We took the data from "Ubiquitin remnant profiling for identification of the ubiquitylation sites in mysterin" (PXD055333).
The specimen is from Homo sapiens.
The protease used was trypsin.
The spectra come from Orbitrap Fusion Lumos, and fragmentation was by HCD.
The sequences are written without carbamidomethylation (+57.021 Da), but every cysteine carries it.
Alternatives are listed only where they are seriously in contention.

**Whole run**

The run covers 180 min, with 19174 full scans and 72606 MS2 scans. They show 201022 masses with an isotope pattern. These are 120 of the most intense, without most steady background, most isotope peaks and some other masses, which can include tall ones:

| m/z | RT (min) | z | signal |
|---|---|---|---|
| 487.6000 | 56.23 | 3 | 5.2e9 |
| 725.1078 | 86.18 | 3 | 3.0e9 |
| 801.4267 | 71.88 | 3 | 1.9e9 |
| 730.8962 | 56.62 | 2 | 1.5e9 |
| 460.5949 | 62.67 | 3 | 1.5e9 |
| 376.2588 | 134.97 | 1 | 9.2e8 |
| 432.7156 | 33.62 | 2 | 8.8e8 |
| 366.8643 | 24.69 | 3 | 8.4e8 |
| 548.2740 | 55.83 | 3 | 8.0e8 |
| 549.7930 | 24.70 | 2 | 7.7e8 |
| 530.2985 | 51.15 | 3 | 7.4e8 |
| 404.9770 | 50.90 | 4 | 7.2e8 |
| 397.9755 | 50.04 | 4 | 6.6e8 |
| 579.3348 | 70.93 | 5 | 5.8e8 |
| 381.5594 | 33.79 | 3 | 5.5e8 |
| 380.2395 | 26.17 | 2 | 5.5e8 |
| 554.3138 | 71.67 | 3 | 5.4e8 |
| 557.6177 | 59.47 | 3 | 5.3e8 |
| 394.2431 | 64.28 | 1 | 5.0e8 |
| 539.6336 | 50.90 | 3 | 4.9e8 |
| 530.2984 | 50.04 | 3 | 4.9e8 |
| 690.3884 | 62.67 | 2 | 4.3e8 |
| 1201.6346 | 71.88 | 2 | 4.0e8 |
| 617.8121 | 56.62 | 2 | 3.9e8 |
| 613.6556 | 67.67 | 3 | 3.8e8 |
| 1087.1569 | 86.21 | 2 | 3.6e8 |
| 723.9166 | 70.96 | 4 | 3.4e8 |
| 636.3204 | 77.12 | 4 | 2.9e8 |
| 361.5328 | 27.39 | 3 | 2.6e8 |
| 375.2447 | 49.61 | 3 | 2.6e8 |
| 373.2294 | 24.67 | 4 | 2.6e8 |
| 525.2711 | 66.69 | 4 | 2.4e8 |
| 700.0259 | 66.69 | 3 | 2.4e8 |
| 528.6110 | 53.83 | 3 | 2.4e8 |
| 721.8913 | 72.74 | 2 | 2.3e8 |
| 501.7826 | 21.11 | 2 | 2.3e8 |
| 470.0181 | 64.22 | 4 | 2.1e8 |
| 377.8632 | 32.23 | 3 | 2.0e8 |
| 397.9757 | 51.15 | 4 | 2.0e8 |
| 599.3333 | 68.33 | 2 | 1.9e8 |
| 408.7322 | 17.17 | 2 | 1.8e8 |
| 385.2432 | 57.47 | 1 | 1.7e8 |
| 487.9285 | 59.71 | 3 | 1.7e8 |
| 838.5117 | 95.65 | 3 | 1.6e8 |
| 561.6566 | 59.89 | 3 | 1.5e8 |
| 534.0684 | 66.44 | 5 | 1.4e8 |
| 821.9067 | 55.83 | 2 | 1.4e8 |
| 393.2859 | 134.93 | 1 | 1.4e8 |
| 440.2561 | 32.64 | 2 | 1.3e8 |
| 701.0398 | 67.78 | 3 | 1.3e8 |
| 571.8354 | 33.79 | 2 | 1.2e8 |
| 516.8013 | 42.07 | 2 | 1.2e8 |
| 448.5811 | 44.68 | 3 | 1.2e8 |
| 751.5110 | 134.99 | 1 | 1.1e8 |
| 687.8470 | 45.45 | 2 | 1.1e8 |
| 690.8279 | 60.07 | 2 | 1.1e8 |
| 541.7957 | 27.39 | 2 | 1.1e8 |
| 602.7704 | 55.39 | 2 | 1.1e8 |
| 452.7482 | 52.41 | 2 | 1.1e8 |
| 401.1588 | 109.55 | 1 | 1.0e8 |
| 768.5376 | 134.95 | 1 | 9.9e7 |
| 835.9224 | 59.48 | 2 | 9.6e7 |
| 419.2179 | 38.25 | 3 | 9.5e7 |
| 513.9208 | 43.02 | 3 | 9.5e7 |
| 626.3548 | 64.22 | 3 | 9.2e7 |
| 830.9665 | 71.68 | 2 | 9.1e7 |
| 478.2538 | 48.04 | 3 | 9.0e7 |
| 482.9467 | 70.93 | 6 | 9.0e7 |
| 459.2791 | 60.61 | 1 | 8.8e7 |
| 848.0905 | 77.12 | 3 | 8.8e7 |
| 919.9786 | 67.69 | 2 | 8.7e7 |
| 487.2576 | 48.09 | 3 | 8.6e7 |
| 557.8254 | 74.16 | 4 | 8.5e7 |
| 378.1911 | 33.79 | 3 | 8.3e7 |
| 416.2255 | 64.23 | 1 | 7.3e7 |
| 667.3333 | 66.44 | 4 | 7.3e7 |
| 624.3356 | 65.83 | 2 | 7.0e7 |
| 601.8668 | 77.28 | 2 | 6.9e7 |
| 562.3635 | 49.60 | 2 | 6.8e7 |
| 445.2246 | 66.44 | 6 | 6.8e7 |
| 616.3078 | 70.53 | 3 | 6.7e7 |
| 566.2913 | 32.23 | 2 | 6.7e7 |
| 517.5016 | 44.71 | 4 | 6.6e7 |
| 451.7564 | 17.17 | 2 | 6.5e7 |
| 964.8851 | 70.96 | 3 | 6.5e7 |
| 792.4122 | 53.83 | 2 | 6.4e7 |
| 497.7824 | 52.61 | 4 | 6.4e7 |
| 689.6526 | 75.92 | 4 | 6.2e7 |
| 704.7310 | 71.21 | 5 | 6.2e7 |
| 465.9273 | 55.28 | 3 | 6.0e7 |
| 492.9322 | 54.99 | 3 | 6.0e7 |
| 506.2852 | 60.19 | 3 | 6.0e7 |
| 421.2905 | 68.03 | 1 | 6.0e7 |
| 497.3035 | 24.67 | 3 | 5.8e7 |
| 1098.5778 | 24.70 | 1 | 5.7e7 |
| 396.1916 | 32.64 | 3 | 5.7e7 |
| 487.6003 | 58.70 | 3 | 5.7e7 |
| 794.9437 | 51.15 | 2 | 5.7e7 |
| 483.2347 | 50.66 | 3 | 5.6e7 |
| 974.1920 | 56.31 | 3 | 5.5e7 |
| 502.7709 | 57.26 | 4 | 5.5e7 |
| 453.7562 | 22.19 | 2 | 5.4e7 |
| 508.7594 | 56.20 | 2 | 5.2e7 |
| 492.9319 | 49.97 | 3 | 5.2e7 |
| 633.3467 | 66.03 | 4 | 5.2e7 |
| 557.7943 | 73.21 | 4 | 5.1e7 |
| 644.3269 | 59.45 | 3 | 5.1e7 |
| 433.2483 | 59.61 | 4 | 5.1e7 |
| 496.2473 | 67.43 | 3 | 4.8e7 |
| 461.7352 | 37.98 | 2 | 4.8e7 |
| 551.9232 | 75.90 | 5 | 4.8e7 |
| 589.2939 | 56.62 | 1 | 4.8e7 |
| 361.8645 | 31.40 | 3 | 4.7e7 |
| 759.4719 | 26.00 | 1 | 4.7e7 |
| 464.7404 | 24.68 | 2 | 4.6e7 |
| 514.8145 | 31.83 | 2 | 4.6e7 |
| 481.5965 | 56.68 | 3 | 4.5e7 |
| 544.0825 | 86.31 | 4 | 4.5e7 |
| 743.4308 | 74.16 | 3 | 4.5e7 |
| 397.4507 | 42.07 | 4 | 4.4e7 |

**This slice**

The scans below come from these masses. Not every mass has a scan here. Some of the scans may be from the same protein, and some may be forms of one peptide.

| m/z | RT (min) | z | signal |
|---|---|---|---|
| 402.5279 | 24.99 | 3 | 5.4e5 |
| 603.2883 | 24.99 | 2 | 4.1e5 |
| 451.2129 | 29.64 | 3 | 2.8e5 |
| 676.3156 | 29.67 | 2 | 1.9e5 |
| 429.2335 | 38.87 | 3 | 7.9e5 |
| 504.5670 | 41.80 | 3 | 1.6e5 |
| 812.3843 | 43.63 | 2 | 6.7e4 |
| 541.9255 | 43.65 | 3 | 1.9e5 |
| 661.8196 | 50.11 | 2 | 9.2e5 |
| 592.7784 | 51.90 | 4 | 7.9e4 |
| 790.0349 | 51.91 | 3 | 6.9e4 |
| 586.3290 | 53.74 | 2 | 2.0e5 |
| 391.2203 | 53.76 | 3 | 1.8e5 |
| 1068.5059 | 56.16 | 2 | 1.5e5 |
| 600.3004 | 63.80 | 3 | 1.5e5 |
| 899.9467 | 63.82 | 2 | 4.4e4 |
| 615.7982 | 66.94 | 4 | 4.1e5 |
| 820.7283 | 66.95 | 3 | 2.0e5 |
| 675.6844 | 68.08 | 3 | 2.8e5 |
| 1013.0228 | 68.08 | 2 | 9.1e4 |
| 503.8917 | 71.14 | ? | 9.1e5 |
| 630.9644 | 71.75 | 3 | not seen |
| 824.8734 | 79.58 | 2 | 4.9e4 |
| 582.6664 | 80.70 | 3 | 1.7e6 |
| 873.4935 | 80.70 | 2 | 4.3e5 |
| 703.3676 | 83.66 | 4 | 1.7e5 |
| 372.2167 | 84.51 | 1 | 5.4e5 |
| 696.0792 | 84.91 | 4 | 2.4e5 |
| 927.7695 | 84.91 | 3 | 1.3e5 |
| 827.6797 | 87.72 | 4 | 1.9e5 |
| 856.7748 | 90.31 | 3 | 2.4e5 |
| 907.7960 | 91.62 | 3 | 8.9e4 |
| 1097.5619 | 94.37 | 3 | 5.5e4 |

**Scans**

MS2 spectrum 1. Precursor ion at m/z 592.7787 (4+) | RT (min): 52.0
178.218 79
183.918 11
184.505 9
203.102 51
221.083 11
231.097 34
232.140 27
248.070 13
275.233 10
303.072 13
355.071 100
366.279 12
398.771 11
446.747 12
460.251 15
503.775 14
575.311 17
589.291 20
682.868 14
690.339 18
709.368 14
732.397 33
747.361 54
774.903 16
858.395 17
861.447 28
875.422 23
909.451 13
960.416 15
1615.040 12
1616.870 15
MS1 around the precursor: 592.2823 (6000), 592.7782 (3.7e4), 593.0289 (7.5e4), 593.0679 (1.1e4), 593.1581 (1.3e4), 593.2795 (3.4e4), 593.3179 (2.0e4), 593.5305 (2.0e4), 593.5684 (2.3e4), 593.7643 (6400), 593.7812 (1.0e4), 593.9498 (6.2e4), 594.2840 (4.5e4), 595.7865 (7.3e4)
Sequences that fit:
1. TEADAEKTFEEK(+114.04)QGTEIDGR 70%
2. TEADAEK(+114.04)TFEEKQGTEIDGR 15%
Source protein: Nucleolin (NCL, P19338)
Ions assigned under the best match:
ion	m/z
a2	203.10
b2	231.10
y2	232.14
y4	460.25
y5	589.29
y6	690.34
y7	747.36
y8-NH3	858.40
y8	875.42

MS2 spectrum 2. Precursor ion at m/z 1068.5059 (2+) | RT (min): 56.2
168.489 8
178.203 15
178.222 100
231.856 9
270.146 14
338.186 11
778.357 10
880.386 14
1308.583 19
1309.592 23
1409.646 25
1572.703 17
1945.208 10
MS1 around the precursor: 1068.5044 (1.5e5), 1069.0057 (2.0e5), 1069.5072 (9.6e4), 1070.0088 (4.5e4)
Sequences that fit:
1. SISLYYTGEK(+114.04)GQNQDYR 90%
Source protein: Nucleolin (NCL, P19338)
Ions assigned:
ion	m/z
b3-H2O	270.15
y2	338.19
b13^2	778.36
y7	880.39
y10	1308.58
y10+i	1309.59
y11	1409.65
y12	1572.70

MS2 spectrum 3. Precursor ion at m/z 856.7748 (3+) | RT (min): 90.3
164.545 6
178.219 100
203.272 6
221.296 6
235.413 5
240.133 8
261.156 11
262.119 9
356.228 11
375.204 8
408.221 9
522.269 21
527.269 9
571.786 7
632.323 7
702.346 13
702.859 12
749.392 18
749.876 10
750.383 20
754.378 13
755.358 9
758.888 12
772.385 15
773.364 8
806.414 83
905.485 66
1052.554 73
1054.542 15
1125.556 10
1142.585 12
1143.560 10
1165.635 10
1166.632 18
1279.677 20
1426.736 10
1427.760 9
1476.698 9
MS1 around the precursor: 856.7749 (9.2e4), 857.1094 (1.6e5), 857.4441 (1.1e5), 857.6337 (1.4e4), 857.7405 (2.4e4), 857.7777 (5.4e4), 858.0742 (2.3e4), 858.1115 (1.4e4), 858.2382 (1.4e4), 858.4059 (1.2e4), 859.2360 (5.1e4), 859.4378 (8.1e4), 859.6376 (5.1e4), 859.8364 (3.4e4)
Sequences that fit:
1. QKVEGTEPTTAFNLFVGNLNFNK 99%
Source protein: Nucleolin (NCL, P19338)
Ions assigned:
ion	m/z
b2-NH3	240.13
y2	261.16
int. FN	262.12
b3	356.23
y6^2	375.20
y3	408.22
y4	522.27
b10-H2O^2	527.27
b11^2	571.79
b13^2	702.35
y6	749.39
b14-H2O^2	749.88
b14-NH3^2	750.38
b7-H2O	754.38
b7-NH3	755.36
b14^2	758.89
b7	772.39
y7	806.41
y8	905.49
y9	1052.55
b11-NH3	1125.56
b11	1142.59
y10	1165.64
y11	1279.68
y12	1426.74

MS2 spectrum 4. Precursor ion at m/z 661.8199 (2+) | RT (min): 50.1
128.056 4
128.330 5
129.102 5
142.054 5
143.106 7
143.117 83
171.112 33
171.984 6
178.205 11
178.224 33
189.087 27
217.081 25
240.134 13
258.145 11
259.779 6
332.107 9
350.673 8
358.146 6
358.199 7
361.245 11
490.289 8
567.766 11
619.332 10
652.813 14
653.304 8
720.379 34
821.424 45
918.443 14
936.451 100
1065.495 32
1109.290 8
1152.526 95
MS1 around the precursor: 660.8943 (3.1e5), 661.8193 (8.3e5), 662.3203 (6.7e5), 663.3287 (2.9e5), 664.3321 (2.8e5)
Sequences that fit:
1. GLSEDTTEETLK 99%
Source protein: Nucleolin (NCL, P19338)
Ions assigned:
ion	m/z
y1-H2O	129.10
a2	143.12
b2	171.11
int. SE-CO	189.09
int. SE	217.08
b3-H2O	240.13
b3	258.15
int. SED	332.11
y3	361.25
y4	490.29
y10-H2O^2	567.77
y5	619.33
parent-H2O^2	652.81
parent-NH3^2	653.30
y6	720.38
y7	821.42
y8-H2O	918.44
y8	936.45
y9	1065.50
y10	1152.53

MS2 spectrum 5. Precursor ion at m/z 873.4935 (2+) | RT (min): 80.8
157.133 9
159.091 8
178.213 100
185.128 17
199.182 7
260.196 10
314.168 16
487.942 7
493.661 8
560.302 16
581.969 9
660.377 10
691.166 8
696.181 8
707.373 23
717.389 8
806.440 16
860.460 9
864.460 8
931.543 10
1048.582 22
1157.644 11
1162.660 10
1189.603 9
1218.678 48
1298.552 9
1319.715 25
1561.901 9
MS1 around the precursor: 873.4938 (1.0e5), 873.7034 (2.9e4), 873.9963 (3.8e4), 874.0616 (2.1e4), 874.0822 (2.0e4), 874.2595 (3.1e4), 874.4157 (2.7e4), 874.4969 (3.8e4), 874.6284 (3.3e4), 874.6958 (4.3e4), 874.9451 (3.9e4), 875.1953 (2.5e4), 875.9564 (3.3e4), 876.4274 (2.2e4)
Sequences that fit:
1. ALELTGLK(+114.04)VFGNEIK 99%
Source protein: Nucleolin (NCL, P19338)
Ions assigned:
ion	m/z
a2	157.13
b2	185.13
y2	260.20
b3	314.17
y5	560.30
y11^2	660.38
y6	707.37
y7	806.44
y8	1048.58
y10	1218.68
y11	1319.72

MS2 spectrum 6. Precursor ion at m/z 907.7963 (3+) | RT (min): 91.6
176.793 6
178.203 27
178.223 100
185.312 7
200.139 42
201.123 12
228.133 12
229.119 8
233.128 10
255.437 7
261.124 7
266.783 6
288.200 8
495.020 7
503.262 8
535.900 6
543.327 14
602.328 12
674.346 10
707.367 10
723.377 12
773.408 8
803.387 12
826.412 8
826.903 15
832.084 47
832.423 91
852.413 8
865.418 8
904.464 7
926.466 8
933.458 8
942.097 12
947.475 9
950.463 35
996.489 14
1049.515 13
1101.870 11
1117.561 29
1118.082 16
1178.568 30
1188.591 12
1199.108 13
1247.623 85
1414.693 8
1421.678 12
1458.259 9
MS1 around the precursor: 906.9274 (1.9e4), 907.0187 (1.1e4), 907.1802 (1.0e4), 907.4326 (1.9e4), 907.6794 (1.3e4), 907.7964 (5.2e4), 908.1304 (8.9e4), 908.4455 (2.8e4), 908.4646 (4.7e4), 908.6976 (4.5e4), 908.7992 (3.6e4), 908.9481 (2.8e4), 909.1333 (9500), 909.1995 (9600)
Sequences that fit:
1. NLPYK(+114.04)VTQDELKEVFEDAAEIR 70%
2. NLPYKVTQDELK(+114.04)EVFEDAAEIR 25%
Source protein: Nucleolin (NCL, P19338)
Ions assigned under the best match:
ion	m/z
a2	200.14
int. VT	201.12
b2	228.13
int. EV	229.12
int. PY-CO	233.13
int. PY	261.12
y2	288.20
int. PYK(+114.04)	503.26
int. PYK(+114.04)V	602.33
y6	674.35
y7	803.39
y20^3	832.08
y14^2	832.42
y8	950.46
y17^2	996.49
y9	1049.52
b18^2	1117.56
y10	1178.57
y19^2	1199.11
y20^2	1247.62

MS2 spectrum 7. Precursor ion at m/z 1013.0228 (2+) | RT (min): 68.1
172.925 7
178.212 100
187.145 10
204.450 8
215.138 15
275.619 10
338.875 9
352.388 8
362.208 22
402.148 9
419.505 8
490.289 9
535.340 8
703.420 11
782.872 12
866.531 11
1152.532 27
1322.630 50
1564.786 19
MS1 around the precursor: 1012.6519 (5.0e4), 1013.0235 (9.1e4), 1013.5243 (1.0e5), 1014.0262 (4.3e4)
Sequences that fit:
1. TLFVK(+114.04)GLSEDTTEETLK 90%
Source protein: Nucleolin (NCL, P19338)
Ions assigned:
ion	m/z
a2	187.15
b2	215.14
b3	362.21
y4	490.29
b5	703.42
y10	1152.53
y12	1322.63
y13	1564.79

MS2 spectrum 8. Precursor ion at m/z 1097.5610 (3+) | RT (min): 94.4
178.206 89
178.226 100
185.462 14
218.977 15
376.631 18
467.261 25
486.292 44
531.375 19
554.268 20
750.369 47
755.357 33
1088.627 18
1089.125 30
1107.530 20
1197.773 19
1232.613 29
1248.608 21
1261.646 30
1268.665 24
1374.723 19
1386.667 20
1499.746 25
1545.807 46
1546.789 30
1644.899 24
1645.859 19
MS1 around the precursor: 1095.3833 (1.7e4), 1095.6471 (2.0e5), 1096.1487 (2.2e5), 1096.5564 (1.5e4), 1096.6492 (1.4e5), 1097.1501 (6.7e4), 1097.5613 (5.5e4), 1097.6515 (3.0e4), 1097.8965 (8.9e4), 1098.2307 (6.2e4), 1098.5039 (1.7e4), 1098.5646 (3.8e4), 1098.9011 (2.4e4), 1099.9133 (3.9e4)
Sequences that fit:
1. (-17.03)-QKVEGTEPTTAFNLFVGNLNFNK(+114.04)SAPELK 90%
Source protein: Nucleolin (NCL, P19338)
Ions assigned:
ion	m/z
y4	486.29
b11-H2O^2	554.27
b14^2	750.37
b7	755.36
b11-H2O	1107.53
y10	1261.65
y22^2	1268.67
y11	1374.72
b13	1386.67
b14	1499.75
y13	1545.81
y14	1644.90

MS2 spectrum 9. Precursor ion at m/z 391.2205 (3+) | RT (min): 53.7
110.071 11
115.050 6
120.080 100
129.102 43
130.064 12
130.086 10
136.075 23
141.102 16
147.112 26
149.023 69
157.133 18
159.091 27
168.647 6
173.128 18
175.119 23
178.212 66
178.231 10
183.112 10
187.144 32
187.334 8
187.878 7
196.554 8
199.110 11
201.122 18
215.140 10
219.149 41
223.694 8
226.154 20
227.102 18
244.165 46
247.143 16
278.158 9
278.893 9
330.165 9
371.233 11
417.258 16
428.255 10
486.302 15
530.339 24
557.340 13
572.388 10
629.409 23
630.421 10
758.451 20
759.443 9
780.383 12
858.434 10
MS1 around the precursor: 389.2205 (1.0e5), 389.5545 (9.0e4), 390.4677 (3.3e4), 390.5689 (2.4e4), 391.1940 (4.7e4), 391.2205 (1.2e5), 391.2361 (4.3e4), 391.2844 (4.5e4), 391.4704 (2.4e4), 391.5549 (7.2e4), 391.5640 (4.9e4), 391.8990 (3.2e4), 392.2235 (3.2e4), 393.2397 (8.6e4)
Sequences that fit:
1. VTLDWAK(+114.04)PK 99%
Source protein: Nucleolin (NCL, P19338)
Ions assigned:
ion	m/z
y1-H2O	129.10
y1-NH3	130.09
y1	147.11
imm. W	159.09
a2	173.13
b2-H2O	183.11
b2	201.12
y2-H2O	226.15
y2	244.17
int. TLD	330.17
y3	486.30
y4	557.34
y6	858.43

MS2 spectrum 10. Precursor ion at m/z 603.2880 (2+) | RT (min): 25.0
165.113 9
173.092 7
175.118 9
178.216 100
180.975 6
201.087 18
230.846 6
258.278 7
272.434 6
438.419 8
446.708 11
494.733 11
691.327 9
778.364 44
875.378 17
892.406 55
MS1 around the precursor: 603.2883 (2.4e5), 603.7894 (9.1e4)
Sequences that fit:
1. EALNSCNK(+114.04)R 99%
Source protein: Nucleolin (NCL, P19338)
Ions assigned:
ion	m/z
a2	173.09
y1	175.12
b2	201.09
y6^2	446.71
y7-NH3^2	494.73
y4	691.33
y5	778.36
y6-NH3	875.38
y6	892.41

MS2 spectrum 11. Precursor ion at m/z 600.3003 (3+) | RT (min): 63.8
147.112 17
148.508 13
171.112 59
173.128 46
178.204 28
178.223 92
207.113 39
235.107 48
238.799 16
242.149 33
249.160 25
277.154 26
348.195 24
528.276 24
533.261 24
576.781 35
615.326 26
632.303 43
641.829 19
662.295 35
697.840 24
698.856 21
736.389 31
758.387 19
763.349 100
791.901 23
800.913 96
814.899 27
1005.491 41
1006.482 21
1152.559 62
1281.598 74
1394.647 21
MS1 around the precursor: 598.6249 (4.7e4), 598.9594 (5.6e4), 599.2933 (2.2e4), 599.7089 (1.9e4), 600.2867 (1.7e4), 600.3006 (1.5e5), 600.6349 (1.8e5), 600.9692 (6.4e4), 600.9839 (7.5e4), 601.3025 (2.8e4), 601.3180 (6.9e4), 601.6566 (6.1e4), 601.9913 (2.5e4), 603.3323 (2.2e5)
Sequences that fit:
1. GIAYIEFK(+114.04)TEADAEK 99%
Source protein: Nucleolin (NCL, P19338)
Ions assigned:
ion	m/z
y1	147.11
b2	171.11
int. AY-CO	207.11
int. AY	235.11
b3	242.15
int. YI-CO	249.16
int. YI	277.15
int. IAY	348.20
y5	533.26
y9^2	576.78
y10-H2O^2	632.30
y6	662.30
y11^2	697.84
y7	763.35
y13^2	814.90
y8	1005.49
y9	1152.56
y10	1281.60

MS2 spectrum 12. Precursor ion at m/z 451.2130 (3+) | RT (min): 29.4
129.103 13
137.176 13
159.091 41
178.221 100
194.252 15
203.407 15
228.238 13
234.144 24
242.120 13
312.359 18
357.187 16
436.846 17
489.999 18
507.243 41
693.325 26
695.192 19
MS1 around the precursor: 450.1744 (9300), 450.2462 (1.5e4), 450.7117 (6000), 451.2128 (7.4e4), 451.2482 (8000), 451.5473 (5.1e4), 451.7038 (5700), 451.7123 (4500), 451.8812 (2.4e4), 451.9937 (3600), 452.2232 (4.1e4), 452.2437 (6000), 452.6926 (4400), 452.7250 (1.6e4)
Sequences that fit:
1. GGK(+114.04)NSTWSGESK 90%
Source protein: Nucleolin (NCL, P19338)
Ions assigned:
ion	m/z
y1-H2O	129.10
imm. W	159.09
y2	234.14
b3	357.19
y5	507.24
y6	693.33

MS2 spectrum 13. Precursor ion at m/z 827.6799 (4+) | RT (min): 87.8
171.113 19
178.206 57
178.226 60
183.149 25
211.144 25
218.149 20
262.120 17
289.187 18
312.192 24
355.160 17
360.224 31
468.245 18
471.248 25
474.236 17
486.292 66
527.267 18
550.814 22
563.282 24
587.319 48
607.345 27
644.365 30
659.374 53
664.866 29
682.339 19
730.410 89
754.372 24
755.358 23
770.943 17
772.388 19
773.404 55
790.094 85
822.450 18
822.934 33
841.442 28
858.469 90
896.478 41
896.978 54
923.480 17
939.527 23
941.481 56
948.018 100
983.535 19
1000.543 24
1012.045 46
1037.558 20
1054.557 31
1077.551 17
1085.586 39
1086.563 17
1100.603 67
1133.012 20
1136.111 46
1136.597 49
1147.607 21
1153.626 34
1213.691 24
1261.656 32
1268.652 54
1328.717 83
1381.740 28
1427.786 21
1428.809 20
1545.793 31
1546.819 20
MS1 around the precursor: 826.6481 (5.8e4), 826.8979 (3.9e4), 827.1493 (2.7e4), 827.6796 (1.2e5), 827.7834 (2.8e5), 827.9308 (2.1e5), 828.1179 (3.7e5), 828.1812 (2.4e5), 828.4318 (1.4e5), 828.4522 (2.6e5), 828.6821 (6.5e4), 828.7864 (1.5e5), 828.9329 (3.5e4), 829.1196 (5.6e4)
Relative to scan 8, the neutral mass is about 17.03 Da heavier. The peaks in common include scan 8's y4, y10, y13 and y22^2. Moved by the same mass: that scan's b7 to 772.39.
Sequences that fit:
1. QKVEGTEPTTAFNLFVGNLNFNK(+114.04)SAPELK 90%
Source protein: Nucleolin (NCL, P19338)
Ions assigned:
ion	m/z
b4-NH3	468.25
y4	486.29
b10-H2O^2	527.27
b11-NH3^2	563.28
y6	644.37
b7-H2O	754.37
b7-NH3	755.36
b7	772.39
y13^2	773.40
y14^2	822.93
y15^2	896.48
y15^2+i	896.98
b25^3	941.48
y8	1000.54
y9	1147.61
y10	1261.66
y22^2	1268.65
y13	1545.79

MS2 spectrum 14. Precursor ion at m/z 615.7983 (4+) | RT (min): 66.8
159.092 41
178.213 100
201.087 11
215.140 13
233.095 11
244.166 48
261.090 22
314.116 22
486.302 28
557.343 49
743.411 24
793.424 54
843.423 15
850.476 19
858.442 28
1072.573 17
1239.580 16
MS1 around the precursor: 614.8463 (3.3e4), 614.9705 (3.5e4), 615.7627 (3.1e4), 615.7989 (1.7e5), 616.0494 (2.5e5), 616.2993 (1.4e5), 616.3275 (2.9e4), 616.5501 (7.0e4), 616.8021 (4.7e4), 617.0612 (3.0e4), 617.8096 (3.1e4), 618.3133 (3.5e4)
Against scan 9, this peptide measures about 1288.52 Da heavier. Shared peaks include scan 9's y2, y3, y4 and y6.
Sequences that fit:
1. EAMEDGEIDGNKVTLDWAK(+114.04)PK 90%
Source protein: Nucleolin (NCL, P19338)
Ions assigned:
ion	m/z
imm. W	159.09
b2	201.09
int. TL	215.14
int. ME-CO	233.10
y2	244.17
int. ME	261.09
b3-H2O	314.12
y3	486.30
y4	557.34
y5	743.41
y13^2	793.42
y6	858.44
y8	1072.57

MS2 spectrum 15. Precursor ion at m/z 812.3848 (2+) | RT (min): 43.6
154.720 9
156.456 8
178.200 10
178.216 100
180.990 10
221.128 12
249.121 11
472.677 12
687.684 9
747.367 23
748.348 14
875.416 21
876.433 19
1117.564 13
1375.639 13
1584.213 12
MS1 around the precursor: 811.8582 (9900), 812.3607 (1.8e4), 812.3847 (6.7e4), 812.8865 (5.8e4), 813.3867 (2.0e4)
Sequences that fit:
1. TFEEK(+114.04)QGTEIDGR 90%
Source protein: Nucleolin (NCL, P19338)
Ions assigned:
ion	m/z
a2	221.13
b2	249.12
y7	747.37
y8	875.42
y9	1117.56
y11	1375.64

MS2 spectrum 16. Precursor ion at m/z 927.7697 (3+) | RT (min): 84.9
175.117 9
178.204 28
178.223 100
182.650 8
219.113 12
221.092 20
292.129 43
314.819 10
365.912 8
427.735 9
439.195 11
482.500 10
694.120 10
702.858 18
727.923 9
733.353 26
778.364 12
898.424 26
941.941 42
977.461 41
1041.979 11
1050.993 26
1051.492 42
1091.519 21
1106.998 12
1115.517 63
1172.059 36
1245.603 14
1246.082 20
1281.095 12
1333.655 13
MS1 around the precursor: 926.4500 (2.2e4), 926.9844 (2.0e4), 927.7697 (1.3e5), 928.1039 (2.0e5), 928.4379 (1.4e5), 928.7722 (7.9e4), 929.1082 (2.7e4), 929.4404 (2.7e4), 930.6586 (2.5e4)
Sequences that fit:
1. GYAFIEFASFEDAK(+114.04)EALNSCNKR 98%
Source protein: Nucleolin (NCL, P19338)
Ions assigned:
ion	m/z
y1	175.12
int. AF	219.11
b2	221.09
b3	292.13
b4	439.20
y11^2	702.86
y6	778.36
y14^2	898.42
y15^2	941.94
y16^2	977.46
y17-H2O^2	1041.98
y17^2	1050.99
y17^2+i	1051.49
y9	1091.52
y18-NH3^2	1107.00
y18^2	1115.52
y19^2	1172.06
y20^2	1245.60
y21^2	1281.10
y10	1333.66

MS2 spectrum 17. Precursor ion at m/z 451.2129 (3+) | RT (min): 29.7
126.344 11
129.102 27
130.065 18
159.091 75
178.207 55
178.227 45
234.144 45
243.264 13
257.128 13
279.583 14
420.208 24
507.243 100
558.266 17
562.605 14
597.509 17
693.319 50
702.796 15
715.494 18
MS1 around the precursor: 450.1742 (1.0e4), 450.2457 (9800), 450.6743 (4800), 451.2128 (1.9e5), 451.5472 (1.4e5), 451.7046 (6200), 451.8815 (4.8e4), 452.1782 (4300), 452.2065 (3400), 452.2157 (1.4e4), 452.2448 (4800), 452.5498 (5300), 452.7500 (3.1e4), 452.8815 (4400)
Same precursor as scan 12 and at about the same time. Shared peaks include scan 12's y2, y5 and y6.
Sequences that fit:
1. GGK(+114.04)NSTWSGESK 90%
Source protein: Nucleolin (NCL, P19338)
Ions assigned:
ion	m/z
y1-H2O	129.10
imm. W	159.09
y2	234.14
y4	420.21
y5	507.24
b5	558.27
y6	693.32

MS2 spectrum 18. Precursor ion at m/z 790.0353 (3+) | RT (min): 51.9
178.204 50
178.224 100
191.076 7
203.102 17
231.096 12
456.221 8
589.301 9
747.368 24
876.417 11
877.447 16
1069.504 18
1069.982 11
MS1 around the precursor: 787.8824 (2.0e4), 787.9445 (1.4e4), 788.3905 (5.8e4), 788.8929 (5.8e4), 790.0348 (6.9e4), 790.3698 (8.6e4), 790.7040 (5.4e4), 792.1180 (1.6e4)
Sequences that fit:
1. TEADAEK(+114.04)TFEEKQGTEIDGR 30%
2. TEADAEKTFEEK(+114.04)QGTEIDGR 30%
Source protein: Nucleolin (NCL, P19338), if the peptide is right
Ions assigned under the best match:
ion	m/z
a2	203.10
b2	231.10
y5	589.30
y7	747.37
y14^2	876.42
y18^2	1069.50

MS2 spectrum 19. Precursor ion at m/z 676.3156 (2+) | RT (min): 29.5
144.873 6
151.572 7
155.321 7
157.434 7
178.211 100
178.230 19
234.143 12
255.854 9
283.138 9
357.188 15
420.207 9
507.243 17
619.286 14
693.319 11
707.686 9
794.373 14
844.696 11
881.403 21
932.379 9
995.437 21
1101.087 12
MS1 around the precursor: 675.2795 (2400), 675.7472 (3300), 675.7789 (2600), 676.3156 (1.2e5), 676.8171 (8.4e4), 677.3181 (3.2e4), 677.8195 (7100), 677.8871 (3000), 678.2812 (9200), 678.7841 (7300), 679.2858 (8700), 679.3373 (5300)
Same neutral mass as scan 17, at another charge and at about the same time. Recurring here: that scan's y2, y4, y5 and y6.
Sequences that fit:
1. GGK(+114.04)NSTWSGESK 99%
Source protein: Nucleolin (NCL, P19338)
Ions assigned:
ion	m/z
y2	234.14
b3	357.19
y4	420.21
y5	507.24
y10^2	619.29
y6	693.32
y7	794.37
y8	881.40
y9	995.44

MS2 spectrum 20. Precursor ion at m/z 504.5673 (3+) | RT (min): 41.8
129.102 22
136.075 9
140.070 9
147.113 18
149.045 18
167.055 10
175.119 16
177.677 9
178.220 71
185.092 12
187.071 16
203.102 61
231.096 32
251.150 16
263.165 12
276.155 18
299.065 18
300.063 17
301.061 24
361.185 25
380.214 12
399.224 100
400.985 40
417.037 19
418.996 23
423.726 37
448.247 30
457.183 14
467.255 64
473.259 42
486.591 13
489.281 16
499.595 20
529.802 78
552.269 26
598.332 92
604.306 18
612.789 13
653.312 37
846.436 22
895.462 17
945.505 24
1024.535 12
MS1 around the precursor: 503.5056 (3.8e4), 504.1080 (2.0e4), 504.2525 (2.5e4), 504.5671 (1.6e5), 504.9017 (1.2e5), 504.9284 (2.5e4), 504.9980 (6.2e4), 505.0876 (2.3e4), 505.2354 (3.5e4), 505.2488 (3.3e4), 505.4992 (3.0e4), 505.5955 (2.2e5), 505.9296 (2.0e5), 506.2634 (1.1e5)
Sequences that fit:
1. TEADAEK(+114.04)TFEEK 99%
Source protein: Nucleolin (NCL, P19338)
Ions assigned:
ion	m/z
y1-H2O	129.10
y1	147.11
y3^2	203.10
b2	231.10
y2	276.16
y4	552.27
y5	653.31

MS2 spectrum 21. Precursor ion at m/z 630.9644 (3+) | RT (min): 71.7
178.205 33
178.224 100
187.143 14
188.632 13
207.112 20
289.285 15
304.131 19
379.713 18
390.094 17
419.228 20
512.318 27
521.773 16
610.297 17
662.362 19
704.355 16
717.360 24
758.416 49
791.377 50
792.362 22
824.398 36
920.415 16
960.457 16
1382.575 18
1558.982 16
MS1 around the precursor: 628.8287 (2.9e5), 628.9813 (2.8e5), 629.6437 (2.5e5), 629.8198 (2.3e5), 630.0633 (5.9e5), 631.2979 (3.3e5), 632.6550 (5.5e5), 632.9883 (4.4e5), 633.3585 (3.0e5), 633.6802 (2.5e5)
Sequences that fit:
1. K(+114.04)FGYVDFESAEDLEK 90%
Source protein: Nucleolin (NCL, P19338)
Ions assigned:
ion	m/z
b4	610.30
y6	704.36
y7	791.38
b6	824.40
y8	920.42

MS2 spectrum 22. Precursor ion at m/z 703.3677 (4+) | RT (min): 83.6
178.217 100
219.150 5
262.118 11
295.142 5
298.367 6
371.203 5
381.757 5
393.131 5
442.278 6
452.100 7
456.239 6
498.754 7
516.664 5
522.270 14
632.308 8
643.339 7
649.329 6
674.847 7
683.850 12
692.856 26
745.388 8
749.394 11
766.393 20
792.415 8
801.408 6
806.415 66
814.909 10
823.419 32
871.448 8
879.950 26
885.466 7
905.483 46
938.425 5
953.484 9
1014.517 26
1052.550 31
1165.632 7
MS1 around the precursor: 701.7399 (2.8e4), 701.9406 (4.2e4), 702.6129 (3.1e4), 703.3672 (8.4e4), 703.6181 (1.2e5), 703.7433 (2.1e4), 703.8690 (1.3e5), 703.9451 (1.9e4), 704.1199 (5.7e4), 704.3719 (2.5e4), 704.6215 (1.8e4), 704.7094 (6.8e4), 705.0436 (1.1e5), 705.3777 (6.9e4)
Relative to scan 3, the neutral mass is about 242.14 Da heavier. Recurring here: scan 3's y4, y6, y7, y8, y9 and y10. Moved by the same mass, divided by the ion's charge: scan 3's b7 to 1014.52 (b8 here), b11^2 to 692.86 (b12^2 here), b13^2 to 823.42 (b14^2 here), b14^2 to 879.95 (b15^2 here).
Sequences that fit:
1. K(+114.04)QKVEGTEPTTAFNLFVGNLNFNK 70%
2. KQK(+114.04)VEGTEPTTAFNLFVGNLNFNK 15%
Source protein: Nucleolin (NCL, P19338)
Ions assigned under the best match:
ion	m/z
int. FN	262.12
b2	371.20
b8-H2O^2	498.75
y4	522.27
b12-H2O^2	683.85
b12^2	692.86
y6	749.39
b13^2	766.39
y7	806.42
b14-NH3^2	814.91
b14^2	823.42
b15-NH3^2	871.45
b15^2	879.95
b7	885.47
y8	905.48
b16^2	953.48
b8	1014.52
y9	1052.55
y10	1165.63

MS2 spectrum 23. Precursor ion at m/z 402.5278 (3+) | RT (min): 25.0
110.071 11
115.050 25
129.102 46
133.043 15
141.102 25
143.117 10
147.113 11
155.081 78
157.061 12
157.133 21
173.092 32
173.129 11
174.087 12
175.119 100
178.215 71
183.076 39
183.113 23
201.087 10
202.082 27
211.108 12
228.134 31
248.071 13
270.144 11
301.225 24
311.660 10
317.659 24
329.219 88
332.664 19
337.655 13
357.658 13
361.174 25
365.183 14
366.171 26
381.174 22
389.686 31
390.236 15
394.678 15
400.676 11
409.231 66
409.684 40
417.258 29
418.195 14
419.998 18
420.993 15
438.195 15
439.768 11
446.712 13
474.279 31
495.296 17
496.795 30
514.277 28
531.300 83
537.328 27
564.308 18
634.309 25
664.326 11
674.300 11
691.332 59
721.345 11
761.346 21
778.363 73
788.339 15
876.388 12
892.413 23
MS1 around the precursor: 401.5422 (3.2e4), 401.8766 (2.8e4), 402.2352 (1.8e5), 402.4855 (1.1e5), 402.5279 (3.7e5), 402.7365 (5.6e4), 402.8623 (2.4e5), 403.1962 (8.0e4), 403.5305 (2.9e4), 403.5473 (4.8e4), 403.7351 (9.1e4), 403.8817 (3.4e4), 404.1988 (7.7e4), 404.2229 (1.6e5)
Same neutral mass as scan 10, at another charge and at about the same time. Recurring here: that scan's b2, y1, y4, y5, y6 and y6^2.
Sequences that fit:
1. EALNSCNK(+114.04)R 99%
Source protein: Nucleolin (NCL, P19338)
Ions assigned:
ion	m/z
imm. C(cam)	133.04
a2	173.09
y1	175.12
b2-H2O	183.08
b2	201.09
y4-NH3^2	337.66
y5-NH3^2	381.17
y5^2	389.69
y2	417.26
y6-NH3^2	438.20
y6^2	446.71
y3-NH3	514.28
y3	531.30
y4-NH3	674.30
y4	691.33
y5-NH3	761.35
y5	778.36
y6	892.41

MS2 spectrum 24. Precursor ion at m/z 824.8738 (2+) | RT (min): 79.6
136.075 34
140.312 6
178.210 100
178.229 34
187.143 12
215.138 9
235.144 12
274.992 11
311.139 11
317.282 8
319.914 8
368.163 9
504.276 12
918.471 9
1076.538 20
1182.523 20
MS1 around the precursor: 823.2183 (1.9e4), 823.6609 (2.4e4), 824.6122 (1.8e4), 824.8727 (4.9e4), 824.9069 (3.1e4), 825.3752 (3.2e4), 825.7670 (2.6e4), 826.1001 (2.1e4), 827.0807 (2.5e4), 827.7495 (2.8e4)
Sequences that fit:
1. FGYVDFESAEDLEK 60%
Source protein: Nucleolin (NCL, P19338), if the peptide is right
Ions assigned:
ion	m/z
imm. Y	136.08
b3	368.16
y4	504.28
y10	1182.52

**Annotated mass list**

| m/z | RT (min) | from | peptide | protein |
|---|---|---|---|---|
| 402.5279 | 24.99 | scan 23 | EALNSCNK(+114.04)R | NCL |
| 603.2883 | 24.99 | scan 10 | EALNSCNK(+114.04)R | NCL |
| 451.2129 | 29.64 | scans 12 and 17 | GGK(+114.04)NSTWSGESK | NCL |
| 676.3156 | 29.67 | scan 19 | GGK(+114.04)NSTWSGESK | NCL |
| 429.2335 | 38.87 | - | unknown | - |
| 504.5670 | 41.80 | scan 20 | TEADAEK(+114.04)TFEEK | NCL |
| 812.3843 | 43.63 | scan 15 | TFEEK(+114.04)QGTEIDGR | NCL |
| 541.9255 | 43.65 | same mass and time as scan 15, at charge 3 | TFEEK(+114.04)QGTEIDGR | NCL |
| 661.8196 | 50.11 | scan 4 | GLSEDTTEETLK | NCL |
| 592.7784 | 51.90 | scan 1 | TEADAEKTFEEK(+114.04)QGTEIDGR (site uncertain) | NCL |
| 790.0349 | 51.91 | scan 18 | TEADAEK(+114.04)TFEEKQGTEIDGR (only a guess) | NCL, if the peptide is right |
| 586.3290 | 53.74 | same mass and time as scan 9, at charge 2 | VTLDWAK(+114.04)PK | NCL |
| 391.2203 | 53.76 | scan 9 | VTLDWAK(+114.04)PK | NCL |
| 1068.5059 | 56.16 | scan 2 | SISLYYTGEK(+114.04)GQNQDYR | NCL |
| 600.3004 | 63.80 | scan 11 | GIAYIEFK(+114.04)TEADAEK | NCL |
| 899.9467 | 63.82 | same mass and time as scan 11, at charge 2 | GIAYIEFK(+114.04)TEADAEK | NCL |
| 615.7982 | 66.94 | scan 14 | EAMEDGEIDGNKVTLDWAK(+114.04)PK | NCL |
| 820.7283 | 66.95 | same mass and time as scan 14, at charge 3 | EAMEDGEIDGNKVTLDWAK(+114.04)PK | NCL |
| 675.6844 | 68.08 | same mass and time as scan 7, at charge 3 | TLFVK(+114.04)GLSEDTTEETLK | NCL |
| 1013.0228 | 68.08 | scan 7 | TLFVK(+114.04)GLSEDTTEETLK | NCL |
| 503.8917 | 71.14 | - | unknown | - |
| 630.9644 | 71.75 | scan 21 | K(+114.04)FGYVDFESAEDLEK | NCL |
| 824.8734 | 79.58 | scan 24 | FGYVDFESAEDLEK (uncertain) | NCL, if the peptide is right |
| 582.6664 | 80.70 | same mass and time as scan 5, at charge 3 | ALELTGLK(+114.04)VFGNEIK | NCL |
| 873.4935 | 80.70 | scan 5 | ALELTGLK(+114.04)VFGNEIK | NCL |
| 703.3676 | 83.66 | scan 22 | K(+114.04)QKVEGTEPTTAFNLFVGNLNFNK (site uncertain) | NCL |
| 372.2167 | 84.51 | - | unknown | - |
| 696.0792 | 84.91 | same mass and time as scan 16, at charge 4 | GYAFIEFASFEDAK(+114.04)EALNSCNKR | NCL |
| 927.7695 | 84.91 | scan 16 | GYAFIEFASFEDAK(+114.04)EALNSCNKR | NCL |
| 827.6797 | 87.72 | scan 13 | QKVEGTEPTTAFNLFVGNLNFNK(+114.04)SAPELK | NCL |
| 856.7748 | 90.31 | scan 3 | QKVEGTEPTTAFNLFVGNLNFNK | NCL |
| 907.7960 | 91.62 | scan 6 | NLPYK(+114.04)VTQDELKEVFEDAAEIR (site uncertain) | NCL |
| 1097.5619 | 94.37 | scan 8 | (-17.03)-QKVEGTEPTTAFNLFVGNLNFNK(+114.04)SAPELK | NCL |

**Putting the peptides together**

- Scans 1, 2, 3, 4, 5, 6, 7, 8, 9, 10, 11, 12, 13, 14, 15, 16, 17, 19, 20, 21, 22 and 23: 18 peptides of Nucleolin (NCL, P19338). These scans cover residues 295-324, 348-377, 399-420, 430-486, 524-546, 573-589 and 628-648 of its 710 residues. Scans 18 and 24 may belong here too.